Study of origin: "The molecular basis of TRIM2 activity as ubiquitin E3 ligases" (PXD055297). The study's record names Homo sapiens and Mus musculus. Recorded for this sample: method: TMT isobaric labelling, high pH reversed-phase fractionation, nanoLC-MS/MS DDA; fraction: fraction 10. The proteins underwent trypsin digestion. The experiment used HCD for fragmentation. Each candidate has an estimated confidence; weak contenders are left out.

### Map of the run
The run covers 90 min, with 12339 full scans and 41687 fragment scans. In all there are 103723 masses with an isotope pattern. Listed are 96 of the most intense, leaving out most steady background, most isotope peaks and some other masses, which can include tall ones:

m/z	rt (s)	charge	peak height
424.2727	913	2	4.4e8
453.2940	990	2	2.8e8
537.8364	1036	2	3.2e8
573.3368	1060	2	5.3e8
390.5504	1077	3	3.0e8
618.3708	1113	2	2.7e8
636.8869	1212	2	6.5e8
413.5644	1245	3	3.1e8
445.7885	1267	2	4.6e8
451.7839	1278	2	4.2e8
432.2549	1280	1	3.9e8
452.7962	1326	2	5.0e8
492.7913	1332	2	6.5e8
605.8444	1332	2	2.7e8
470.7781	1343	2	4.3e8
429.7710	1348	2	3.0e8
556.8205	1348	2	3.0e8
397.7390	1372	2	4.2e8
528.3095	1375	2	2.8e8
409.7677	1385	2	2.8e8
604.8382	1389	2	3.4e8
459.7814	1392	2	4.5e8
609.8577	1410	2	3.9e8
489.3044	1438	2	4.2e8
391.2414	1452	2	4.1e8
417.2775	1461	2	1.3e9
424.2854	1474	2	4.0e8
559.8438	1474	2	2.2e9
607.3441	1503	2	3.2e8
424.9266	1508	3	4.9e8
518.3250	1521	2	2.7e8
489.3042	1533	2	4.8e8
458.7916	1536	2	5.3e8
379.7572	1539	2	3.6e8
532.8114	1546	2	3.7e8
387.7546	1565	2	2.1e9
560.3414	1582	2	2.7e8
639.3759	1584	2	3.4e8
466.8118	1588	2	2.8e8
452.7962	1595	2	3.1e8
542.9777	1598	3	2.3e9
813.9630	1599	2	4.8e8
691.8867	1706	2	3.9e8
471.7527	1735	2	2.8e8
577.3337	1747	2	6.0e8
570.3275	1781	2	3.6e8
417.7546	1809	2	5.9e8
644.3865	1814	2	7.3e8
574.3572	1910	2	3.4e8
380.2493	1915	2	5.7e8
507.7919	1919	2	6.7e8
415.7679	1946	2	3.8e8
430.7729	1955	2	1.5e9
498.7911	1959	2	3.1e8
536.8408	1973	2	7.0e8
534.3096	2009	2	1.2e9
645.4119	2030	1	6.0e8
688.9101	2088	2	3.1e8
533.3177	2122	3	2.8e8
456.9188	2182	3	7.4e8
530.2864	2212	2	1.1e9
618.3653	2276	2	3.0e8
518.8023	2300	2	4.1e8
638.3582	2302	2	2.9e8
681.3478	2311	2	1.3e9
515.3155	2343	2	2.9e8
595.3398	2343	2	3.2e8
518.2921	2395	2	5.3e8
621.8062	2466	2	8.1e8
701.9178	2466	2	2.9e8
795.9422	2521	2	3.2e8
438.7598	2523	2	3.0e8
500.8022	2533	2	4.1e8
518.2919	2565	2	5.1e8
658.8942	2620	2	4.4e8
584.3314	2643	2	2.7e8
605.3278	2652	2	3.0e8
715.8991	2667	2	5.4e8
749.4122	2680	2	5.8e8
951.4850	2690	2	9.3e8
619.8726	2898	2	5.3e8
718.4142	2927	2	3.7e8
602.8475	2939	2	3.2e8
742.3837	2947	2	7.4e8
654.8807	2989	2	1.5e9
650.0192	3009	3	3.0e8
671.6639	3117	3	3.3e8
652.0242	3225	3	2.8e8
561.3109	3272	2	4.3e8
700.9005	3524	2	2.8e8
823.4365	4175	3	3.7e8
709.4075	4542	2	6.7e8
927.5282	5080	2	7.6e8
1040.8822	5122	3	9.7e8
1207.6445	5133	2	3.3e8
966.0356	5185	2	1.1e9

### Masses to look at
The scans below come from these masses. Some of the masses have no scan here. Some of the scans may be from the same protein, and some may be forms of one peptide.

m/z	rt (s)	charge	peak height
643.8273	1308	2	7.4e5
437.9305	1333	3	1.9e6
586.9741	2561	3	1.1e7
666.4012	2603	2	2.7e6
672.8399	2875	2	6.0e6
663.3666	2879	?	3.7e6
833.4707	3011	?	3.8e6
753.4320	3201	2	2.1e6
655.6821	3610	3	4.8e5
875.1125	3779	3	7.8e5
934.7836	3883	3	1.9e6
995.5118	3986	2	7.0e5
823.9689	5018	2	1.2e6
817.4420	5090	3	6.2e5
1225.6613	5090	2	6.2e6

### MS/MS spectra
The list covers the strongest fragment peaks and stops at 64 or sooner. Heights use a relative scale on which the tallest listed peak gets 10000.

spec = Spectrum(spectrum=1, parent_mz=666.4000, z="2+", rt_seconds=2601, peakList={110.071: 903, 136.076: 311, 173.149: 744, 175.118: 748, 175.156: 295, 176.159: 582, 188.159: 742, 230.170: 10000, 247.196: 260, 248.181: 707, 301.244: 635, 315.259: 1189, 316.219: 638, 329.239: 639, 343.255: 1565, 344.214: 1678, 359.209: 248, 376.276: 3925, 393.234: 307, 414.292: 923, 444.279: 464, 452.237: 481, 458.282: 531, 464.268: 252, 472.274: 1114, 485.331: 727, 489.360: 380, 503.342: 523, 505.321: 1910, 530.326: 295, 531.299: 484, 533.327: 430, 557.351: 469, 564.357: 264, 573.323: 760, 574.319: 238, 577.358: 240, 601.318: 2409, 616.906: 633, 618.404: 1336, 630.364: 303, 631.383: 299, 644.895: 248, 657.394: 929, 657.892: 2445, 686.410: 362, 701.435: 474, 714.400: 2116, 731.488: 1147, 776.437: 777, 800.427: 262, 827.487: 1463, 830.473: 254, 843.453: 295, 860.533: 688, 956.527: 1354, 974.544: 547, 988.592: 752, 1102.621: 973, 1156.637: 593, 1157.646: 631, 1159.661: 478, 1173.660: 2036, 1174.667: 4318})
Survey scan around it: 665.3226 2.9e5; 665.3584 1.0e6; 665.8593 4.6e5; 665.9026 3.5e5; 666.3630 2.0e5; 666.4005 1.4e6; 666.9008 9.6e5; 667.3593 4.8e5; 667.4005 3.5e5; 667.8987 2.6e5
Peak annotations:
  376.28 y1
  505.32 y2
  618.40 y3
  731.49 y4
  860.53 y5
  988.59 y6
  344.21 b1
  472.27 b2
  601.32 b3
  714.40 b4
  827.49 b5
  956.53 b6
  316.22 a1
  444.28 a2
  573.32 a3
  686.41 a4
  657.39 precursor-H2O 2+
  657.89 precursor-NH3 2+
  230.17 tag ion
Top candidate: [+229.1629]-NQELLEK[+229.1629]
Reliability: 99%

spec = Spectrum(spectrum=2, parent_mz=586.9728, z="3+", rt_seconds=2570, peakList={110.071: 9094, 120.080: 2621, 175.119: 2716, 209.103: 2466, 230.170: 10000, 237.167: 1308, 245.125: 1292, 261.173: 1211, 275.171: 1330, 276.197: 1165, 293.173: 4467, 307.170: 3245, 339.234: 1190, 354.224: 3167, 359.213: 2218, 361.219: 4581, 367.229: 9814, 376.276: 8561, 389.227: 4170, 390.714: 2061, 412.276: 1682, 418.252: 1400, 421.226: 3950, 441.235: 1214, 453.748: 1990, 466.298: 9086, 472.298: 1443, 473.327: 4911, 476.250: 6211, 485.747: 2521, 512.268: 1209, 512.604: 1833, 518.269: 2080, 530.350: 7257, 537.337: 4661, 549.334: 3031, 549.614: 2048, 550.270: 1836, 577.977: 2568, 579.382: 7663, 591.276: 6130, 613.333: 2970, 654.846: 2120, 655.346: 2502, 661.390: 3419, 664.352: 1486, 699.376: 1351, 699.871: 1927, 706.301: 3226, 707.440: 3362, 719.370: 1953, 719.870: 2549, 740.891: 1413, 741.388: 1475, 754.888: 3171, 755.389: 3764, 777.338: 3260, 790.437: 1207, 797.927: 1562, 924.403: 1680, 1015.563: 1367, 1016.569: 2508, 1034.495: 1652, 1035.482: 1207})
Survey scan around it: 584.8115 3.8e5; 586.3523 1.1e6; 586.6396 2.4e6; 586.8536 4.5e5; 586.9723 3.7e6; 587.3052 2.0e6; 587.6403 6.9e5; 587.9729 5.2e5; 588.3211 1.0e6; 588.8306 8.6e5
Peak annotations:
  175.12 y1
  361.22 y3
  476.25 y4
  591.28 y5
  706.30 y6
  777.34 y7
  924.40 y8
  367.23 b1
  466.30 b2
  579.38 b3
  707.44 b4
  354.22 b4 2+
  418.25 b5 2+
  245.13 y2-NH3
  339.23 a1
  110.07 imm(H)
  120.08 imm(F)
  230.17 tag ion
Top candidate: [+229.1629]-HVLQQFADN[+0.9840]DVSR
Reliability: 99%

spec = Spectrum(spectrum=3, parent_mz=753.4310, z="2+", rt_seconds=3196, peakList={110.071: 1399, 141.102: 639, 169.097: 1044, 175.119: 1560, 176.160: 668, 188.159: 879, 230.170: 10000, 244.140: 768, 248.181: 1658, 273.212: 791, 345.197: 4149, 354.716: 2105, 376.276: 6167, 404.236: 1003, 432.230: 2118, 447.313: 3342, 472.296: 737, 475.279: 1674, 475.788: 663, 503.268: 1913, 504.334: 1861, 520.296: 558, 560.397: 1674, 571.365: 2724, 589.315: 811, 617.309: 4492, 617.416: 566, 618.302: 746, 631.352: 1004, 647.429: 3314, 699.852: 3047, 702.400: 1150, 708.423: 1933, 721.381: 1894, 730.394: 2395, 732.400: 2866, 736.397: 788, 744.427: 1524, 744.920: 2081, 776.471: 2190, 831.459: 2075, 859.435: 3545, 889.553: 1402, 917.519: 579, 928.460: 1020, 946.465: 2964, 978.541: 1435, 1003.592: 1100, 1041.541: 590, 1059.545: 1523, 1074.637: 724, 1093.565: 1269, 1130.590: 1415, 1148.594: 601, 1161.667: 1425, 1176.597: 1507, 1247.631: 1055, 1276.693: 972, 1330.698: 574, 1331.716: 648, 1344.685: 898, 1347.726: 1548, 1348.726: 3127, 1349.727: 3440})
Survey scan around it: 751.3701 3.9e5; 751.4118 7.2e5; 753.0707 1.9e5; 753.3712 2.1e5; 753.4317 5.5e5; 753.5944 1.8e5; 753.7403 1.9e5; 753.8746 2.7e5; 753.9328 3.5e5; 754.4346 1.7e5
Peak annotations:
  376.28 y1
  447.31 y2
  560.40 y3
  647.43 y4
  776.47 y5
  889.55 y6
  1003.59 y7
  1074.64 y8
  1161.67 y9
  345.20 b1
  432.23 b2
  503.27 b3
  617.31 b4
  730.39 b5
  859.44 b6
  946.47 b7
  1059.55 b8
  1130.59 b9
  928.46 b7-H2O
  1041.54 b8-H2O
  404.24 a2
  589.32 a4
  702.40 a5
  744.43 precursor-H2O 2+
  744.92 precursor-NH3 2+
  230.17 tag ion
Top candidate: [+229.1629]-DSANLESLAK[+229.1629]
Reliability: 99%

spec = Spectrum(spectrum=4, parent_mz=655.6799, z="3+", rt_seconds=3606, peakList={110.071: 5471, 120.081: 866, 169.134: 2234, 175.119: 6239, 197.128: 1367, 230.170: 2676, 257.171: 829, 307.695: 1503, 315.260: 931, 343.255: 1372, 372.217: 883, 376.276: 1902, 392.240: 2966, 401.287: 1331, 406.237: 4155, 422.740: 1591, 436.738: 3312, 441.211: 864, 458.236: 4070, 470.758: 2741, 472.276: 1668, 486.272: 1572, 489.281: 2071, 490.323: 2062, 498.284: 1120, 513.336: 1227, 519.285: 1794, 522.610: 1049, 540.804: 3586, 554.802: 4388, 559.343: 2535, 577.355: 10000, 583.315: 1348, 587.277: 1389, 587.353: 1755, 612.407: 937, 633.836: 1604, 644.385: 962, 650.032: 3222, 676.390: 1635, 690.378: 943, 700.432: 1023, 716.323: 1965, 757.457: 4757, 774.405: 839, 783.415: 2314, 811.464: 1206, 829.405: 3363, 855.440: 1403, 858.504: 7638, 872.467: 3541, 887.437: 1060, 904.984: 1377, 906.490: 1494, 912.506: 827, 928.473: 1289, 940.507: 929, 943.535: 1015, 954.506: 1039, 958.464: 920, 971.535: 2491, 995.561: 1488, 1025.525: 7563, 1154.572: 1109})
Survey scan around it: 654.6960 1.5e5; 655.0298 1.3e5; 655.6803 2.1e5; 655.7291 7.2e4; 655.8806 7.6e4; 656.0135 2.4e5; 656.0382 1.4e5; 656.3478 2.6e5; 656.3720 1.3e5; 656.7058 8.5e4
Peak annotations:
  175.12 y1
  458.24 y4
  587.28 y5
  716.32 y6
  829.41 y7
  928.47 y8
  1025.53 y9
  1154.57 y10
  343.26 b1
  490.32 b2
  577.36 b3
  811.46 b5
  406.24 b5 2+
  940.51 b6
  470.76 b6 2+
  519.29 b7 2+
  441.21 y4-NH3
  559.34 b3-H2O
  315.26 a1
  169.13 internal PV-CO
  197.13 internal PV
  110.07 imm(H)
  120.08 imm(F)
  230.17 tag ion
Top candidate: [+229.1629]-IFSPHEPVLEEPADR
Reliability: 99%

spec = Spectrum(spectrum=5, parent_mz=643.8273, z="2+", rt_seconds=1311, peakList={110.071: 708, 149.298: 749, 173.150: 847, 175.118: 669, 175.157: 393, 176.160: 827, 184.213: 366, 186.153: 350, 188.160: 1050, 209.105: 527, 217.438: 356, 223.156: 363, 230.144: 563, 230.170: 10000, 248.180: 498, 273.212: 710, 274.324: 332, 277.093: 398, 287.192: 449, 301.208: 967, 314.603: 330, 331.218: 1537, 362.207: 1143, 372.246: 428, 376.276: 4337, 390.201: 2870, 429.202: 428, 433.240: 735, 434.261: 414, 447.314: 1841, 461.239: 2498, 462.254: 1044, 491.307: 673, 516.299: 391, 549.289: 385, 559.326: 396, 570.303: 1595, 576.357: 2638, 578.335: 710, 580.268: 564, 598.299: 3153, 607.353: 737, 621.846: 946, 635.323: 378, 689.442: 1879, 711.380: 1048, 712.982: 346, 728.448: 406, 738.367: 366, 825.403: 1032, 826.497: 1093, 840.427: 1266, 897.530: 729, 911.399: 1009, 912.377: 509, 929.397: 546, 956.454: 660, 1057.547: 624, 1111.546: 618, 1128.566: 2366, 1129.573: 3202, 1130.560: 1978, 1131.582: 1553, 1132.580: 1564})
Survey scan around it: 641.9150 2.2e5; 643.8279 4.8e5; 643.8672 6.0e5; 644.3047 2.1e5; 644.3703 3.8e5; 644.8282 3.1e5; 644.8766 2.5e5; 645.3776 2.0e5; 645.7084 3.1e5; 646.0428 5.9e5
Peak annotations:
  376.28 y1
  491.31 y2
  578.34 y3
  738.37 y4
  825.40 y5
  956.45 y6
  331.22 b1
  462.25 b2
  549.29 b3
  434.26 a2
  635.32 precursor-NH3 2+
  230.17 tag ion
Top candidate: [+229.1629]-TMSC[+57.0215]SDK[+229.1629]
Reliability: 99%

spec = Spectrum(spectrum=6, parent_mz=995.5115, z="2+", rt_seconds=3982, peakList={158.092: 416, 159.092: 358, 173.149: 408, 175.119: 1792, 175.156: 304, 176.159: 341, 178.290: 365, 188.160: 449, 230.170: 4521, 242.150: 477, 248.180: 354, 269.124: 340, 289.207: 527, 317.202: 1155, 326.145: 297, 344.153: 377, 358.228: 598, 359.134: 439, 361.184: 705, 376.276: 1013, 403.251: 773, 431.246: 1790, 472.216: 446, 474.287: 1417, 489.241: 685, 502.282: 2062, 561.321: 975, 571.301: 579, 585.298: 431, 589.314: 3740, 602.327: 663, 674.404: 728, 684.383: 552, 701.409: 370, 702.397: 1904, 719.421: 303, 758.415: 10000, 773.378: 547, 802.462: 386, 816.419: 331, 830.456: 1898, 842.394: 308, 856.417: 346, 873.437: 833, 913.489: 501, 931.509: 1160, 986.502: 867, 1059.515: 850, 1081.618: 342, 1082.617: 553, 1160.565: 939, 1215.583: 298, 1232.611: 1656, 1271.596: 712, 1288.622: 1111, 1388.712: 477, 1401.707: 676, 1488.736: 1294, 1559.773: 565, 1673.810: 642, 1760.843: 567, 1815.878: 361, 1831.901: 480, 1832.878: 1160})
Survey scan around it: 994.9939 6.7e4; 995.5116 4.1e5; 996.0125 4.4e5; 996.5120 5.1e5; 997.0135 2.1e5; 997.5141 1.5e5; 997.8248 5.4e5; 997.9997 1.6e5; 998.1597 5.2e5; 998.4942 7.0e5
Peak annotations:
  175.12 y1
  361.18 y3
  489.24 y4
  602.33 y5
  758.42 y7
  873.44 y8
  1059.52 y9
  1160.57 y10
  1288.62 y11
  1401.71 y12
  1488.74 y13
  1559.77 y14
  1673.81 y15
  317.20 b1
  431.25 b2
  502.28 b3
  589.31 b4
  702.40 b5
  830.46 b6
  931.51 b7
  1232.61 b9
  1388.71 b11
  1815.88 b15
  158.09 y1-NH3
  344.15 y3-NH3
  472.22 y4-NH3
  585.30 y5-NH3
  856.42 y8-NH3
  1271.60 y11-NH3
  571.30 b4-H2O
  684.38 b5-H2O
  913.49 b7-H2O
  1215.58 b9-NH3
  289.21 a1
  403.25 a2
  474.29 a3
  561.32 a4
  674.40 a5
  802.46 a6
  986.50 precursor-H2O 2+
  242.15 internal IQ
  359.13 internal WDG
  159.09 imm(W)
  230.17 tag ion
Top candidate: [+229.1629]-SNASIQTWDGVLQGER
Reliability: 99%

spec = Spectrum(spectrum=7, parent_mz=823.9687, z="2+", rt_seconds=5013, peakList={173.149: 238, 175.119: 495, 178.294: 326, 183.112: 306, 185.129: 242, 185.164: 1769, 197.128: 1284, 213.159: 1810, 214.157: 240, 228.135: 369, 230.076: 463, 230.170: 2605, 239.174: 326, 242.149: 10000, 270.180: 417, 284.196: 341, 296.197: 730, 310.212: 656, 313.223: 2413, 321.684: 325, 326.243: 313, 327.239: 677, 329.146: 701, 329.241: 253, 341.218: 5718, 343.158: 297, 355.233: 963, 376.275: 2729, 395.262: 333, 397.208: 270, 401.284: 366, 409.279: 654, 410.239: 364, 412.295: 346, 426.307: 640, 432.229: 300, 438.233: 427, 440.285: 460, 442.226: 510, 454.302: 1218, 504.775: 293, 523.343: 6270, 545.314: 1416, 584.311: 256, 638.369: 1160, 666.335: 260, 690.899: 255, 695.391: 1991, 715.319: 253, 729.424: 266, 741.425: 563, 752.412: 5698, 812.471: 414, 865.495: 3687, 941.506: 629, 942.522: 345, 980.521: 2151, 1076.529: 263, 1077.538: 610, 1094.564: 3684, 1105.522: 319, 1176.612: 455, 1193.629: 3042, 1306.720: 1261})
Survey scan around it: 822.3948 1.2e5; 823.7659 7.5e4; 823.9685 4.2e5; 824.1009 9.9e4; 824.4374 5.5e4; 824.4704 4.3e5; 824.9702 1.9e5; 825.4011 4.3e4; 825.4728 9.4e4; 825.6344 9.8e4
Peak annotations:
  376.28 y1
  523.34 y2
  638.37 y3
  695.39 y4
  752.41 y5
  865.50 y6
  980.52 y7
  1094.56 y8
  1193.63 y9
  1306.72 y10
  242.15 b3
  341.22 b4
  454.30 b5
  1077.54 y8-NH3
  1176.61 y9-NH3
  214.16 a3
  313.22 a4
  426.31 a5
  185.13 internal AL
  185.16 internal LV-CO
  213.16 internal LV
  228.14 internal LGG
  230.08 internal ND
  284.20 internal ALV
  326.24 internal LVI
  329.15 internal VND
  343.16 internal NDL
  442.23 internal IVND
  230.17 tag ion
Top candidate: GALVIVNDLGGDFK[+229.1629]
Reliability: 99%

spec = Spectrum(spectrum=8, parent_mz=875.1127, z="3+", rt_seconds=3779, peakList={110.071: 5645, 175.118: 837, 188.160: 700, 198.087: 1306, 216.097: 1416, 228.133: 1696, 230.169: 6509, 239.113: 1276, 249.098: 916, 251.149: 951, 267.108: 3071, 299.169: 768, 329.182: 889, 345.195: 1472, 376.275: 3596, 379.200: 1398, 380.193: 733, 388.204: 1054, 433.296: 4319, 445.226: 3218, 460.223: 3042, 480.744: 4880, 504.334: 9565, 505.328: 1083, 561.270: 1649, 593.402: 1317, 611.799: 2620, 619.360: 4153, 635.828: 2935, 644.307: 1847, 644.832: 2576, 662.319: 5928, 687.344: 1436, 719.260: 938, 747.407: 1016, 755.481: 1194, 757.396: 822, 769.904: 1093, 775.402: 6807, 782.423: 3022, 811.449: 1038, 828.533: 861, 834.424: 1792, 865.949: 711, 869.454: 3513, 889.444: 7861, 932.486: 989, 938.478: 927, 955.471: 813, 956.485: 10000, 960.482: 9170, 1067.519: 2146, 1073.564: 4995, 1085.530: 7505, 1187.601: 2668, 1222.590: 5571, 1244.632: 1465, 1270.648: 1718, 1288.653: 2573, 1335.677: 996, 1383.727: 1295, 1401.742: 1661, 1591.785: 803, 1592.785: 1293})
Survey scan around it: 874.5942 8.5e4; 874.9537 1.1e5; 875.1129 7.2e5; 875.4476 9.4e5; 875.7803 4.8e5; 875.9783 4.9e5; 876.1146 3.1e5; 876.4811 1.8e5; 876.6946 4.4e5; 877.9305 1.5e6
Peak annotations:
  376.28 y1
  433.30 y2
  504.33 y3
  619.36 y4
  782.42 y5
  869.45 y6
  956.49 y7
  1085.53 y8
  1222.59 y9
  611.80 y9 2+
  1335.68 y10
  345.20 b1
  460.22 b2
  561.27 b3
  662.32 b4
  775.40 b5
  889.44 b6
  960.48 b7
  1073.56 b8
  1187.60 b9
  1288.65 b10
  1401.74 b11
  769.90 b12 2+
  834.42 b13 2+
  938.48 y7-H2O
  1067.52 y8-H2O
  644.31 b4-H2O
  757.40 b5-H2O
  1270.65 b10-H2O
  1383.73 b11-H2O
  747.41 a5
  932.49 a7
  198.09 internal NT-H2O
  216.10 internal NT
  228.13 internal LN
  239.11 internal HE-CO
  249.10 internal HE-H2O
  251.15 internal LH
  267.11 internal HE
  299.17 internal LNA
  329.18 internal TLN
  380.19 internal LHE
  110.07 imm(H)
  230.17 tag ion
Top candidate: [+229.1629]-DDTTLNALNTLHESSYDAGK[+229.1629]
Reliability: 99%

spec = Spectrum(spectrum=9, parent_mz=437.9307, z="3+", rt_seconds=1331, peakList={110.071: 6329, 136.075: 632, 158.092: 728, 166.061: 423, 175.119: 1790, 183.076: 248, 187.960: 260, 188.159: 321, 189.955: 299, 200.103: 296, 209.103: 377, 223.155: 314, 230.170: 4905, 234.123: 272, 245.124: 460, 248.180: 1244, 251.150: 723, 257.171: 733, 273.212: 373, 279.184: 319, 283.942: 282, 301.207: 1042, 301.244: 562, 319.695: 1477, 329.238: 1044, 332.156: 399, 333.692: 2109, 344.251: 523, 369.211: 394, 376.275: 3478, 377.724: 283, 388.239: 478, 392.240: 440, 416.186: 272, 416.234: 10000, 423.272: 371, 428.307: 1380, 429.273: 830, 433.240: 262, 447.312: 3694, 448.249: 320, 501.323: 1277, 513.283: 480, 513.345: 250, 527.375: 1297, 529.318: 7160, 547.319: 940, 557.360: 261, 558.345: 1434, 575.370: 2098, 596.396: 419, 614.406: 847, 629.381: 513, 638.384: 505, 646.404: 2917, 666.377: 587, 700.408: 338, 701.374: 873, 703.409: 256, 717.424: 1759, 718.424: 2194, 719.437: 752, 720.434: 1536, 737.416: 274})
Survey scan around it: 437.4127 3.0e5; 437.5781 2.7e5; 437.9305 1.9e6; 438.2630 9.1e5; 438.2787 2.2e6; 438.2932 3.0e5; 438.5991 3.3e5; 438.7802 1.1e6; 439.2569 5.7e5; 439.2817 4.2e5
Peak annotations:
  376.28 y1
  447.31 y2
  575.37 y3
  646.40 y4
  392.24 y5 2+
  301.21 b1
  416.23 b2
  529.32 b3
  666.38 b4
  333.69 b4 2+
  737.42 b5
  369.21 b5 2+
  433.24 b6 2+
  557.36 y3-H2O
  558.35 y3-NH3
  629.38 y4-NH3
  273.21 a1
  388.24 a2
  501.32 a3
  638.38 a4
  200.10 internal AQ
  209.10 internal HA
  223.16 internal LH-CO
  251.15 internal LH
  110.07 imm(H)
  230.17 tag ion
Top candidate: [+229.1629]-ADLHAQAK[+229.1629]
Reliability: 90%

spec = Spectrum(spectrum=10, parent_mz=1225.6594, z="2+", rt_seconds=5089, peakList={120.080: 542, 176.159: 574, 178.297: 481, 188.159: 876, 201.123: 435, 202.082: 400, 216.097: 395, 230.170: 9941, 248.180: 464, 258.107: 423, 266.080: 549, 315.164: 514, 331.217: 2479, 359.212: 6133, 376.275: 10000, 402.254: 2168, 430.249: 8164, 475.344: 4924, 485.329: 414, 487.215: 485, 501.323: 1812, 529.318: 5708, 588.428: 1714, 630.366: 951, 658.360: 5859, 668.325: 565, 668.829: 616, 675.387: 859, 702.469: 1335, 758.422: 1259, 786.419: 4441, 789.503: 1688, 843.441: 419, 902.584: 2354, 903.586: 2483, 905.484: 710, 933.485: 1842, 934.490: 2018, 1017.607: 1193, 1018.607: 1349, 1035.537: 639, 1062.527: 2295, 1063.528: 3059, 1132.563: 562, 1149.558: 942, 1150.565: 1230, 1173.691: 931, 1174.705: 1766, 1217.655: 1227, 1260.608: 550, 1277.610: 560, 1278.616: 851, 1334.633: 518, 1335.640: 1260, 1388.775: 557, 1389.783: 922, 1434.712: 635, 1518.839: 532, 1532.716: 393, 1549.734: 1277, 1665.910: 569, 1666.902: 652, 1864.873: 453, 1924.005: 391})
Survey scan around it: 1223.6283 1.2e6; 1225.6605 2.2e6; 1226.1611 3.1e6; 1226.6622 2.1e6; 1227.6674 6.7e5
Peak annotations:
  376.28 y1
  475.34 y2
  588.43 y3
  702.47 y4
  789.50 y5
  902.58 y6
  1017.61 y7
  1173.69 y9
  359.21 b1
  430.25 b2
  529.32 b3
  658.36 b4
  786.42 b5
  933.49 b6
  1062.53 b7
  1149.56 b8
  1277.61 b9
  1334.63 b10
  331.22 a1
  402.25 a2
  501.32 a3
  630.37 a4
  758.42 a5
  201.12 internal LS
  202.08 internal SN
  216.10 internal SQ
  258.11 internal EQ
  315.16 internal LSN
  120.08 imm(F)
  230.17 tag ion
  903.59 y6 M+1
  934.49 b6 M+1
  1018.61 y7 M+1
  1150.57 b8 M+1
  1278.62 b9 M+1
Top candidate: [+229.1629]-EAVEQFESQGVDLSNIVK[+229.1629]
Reliability: 99%

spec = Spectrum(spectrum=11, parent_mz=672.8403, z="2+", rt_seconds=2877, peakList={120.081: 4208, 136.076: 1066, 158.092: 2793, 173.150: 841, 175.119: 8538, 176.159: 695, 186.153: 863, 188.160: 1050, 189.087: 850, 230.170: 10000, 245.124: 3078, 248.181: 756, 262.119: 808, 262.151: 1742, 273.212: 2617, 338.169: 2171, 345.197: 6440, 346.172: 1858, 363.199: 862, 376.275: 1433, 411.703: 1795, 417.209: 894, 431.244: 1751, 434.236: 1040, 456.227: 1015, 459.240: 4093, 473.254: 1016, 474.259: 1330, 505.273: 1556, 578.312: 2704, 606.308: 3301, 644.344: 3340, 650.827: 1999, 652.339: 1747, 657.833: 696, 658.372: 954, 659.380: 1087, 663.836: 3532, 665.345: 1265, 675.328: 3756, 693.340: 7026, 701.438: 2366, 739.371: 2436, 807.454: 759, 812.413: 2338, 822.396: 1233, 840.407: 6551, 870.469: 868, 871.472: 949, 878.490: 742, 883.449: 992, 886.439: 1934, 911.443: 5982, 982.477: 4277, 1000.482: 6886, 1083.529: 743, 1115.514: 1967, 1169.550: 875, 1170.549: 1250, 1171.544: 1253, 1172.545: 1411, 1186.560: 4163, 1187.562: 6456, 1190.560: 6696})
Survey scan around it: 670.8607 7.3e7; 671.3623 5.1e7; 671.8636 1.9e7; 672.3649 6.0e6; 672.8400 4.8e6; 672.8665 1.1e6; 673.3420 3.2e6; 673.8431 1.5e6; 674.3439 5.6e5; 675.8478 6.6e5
Peak annotations:
  175.12 y1
  262.15 y2
  363.20 y3
  434.24 y4
  505.27 y5
  652.34 y6
  739.37 y7
  886.44 y8
  1000.48 y9
  345.20 b1
  459.24 b2
  606.31 b3
  693.34 b4
  840.41 b5
  911.44 b6
  982.48 b7
  1083.53 b8
  158.09 y1-NH3
  245.12 y2-NH3
  346.17 y3-NH3
  417.21 y4-NH3
  675.33 b4-H2O
  822.40 b5-H2O
  431.24 a2
  578.31 a3
  665.35 a4
  812.41 a5
  883.45 a6
  663.84 precursor-H2O 2+
  189.09 internal TS
  262.12 internal NF
  120.08 imm(F)
  230.17 tag ion
Top candidate: [+229.1629]-DNFSFAATSR
Reliability: 99%

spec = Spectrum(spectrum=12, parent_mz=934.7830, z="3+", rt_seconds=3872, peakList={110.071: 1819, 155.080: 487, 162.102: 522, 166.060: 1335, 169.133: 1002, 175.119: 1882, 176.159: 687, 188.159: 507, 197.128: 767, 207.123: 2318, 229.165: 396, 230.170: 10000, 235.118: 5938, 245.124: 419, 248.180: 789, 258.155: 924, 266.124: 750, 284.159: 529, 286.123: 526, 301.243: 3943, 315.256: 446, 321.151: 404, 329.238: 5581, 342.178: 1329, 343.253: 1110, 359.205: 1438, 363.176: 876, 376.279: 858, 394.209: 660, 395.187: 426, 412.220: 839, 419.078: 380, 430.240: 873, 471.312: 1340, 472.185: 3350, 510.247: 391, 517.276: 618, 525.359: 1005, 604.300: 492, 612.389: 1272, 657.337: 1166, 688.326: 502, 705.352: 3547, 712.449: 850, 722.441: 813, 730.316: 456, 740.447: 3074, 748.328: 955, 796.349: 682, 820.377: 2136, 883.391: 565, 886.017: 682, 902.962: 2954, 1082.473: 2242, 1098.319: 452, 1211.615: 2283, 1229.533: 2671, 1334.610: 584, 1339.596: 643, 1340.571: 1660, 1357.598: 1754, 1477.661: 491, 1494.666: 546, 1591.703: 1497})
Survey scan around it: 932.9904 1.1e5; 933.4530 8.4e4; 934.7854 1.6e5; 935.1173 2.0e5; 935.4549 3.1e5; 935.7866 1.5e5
Peak annotations:
  175.12 y1
  359.21 y3
  430.24 y4
  517.28 y5
  604.30 y6
  705.35 y7
  820.38 y8
  1082.47 y10
  1229.53 y11
  1357.60 y12
  1494.67 y13
  1591.70 y14
  796.35 y14 2+
  329.24 b1
  525.36 b3
  612.39 b4
  740.45 b5
  1211.62 b10
  245.12 y2-NH3
  342.18 y3-NH3
  688.33 y7-NH3
  1339.60 y12-H2O
  1340.57 y12-NH3
  722.44 b5-H2O
  301.24 a1
  712.45 a5
  155.08 internal PG
  169.13 internal PV-CO
  197.13 internal PV
  207.12 internal PH-CO
  235.12 internal PH
  266.12 internal HQ
  284.16 internal PVS
  286.12 internal PGM
  363.18 internal PHQ
  412.22 internal PVSQ
  472.19 internal PGMAD
  510.25 internal PHQF
  110.07 imm(H)
  230.17 tag ion
Top candidate: [+229.1629]-VPVSQPGMADPHQFFDDTSSAPSR
Reliability: 99%

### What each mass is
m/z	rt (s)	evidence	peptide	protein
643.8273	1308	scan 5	[+229.1629]-TMSC[+57.0215]SDK[+229.1629]	Adarb1 (or a close relative)
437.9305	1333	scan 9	[+229.1629]-ADLHAQAK[+229.1629]	-
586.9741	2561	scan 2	[+229.1629]-HVLQQFADN[+0.9840]DVSR	Hsd17b4
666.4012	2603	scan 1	[+229.1629]-NQELLEK[+229.1629]	Jakmip2 (or a close relative)
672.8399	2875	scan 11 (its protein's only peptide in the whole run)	[+229.1629]-DNFSFAATSR	Agtr2 (rests on one peptide)
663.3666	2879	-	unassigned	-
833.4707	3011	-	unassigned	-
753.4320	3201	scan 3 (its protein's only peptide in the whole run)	[+229.1629]-DSANLESLAK[+229.1629]	DUSP9 (rests on one peptide)
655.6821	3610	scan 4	[+229.1629]-IFSPHEPVLEEPADR	a variant or close relative of Adarb1
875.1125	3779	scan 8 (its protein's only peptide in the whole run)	[+229.1629]-DDTTLNALNTLHESSYDAGK[+229.1629]	Rere (rests on one peptide)
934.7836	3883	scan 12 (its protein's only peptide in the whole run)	[+229.1629]-VPVSQPGMADPHQFFDDTSSAPSR	Yif1b (rests on one peptide)
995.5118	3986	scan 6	[+229.1629]-SNASIQTWDGVLQGER	Adarb1
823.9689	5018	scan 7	GALVIVNDLGGDFK[+229.1629]	Hsd17b4
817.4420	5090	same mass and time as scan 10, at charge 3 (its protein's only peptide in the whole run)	[+229.1629]-EAVEQFESQGVDLSNIVK[+229.1629]	Armc6 (rests on one peptide)
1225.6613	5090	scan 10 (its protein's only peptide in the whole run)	[+229.1629]-EAVEQFESQGVDLSNIVK[+229.1629]	Armc6 (rests on one peptide)

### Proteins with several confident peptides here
- Scans 2 and 7: 2 peptides of Peroxisomal multifunctional enzyme type 2 (Hsd17b4, P51660). These scans cover residues 33-46 and 542-554 of its 735 residues.
- Scans 4, 5 and 6: 3 peptides of Double-stranded RNA-specific editase 1 (Adarb1, Q91ZS8) or of its close relatives.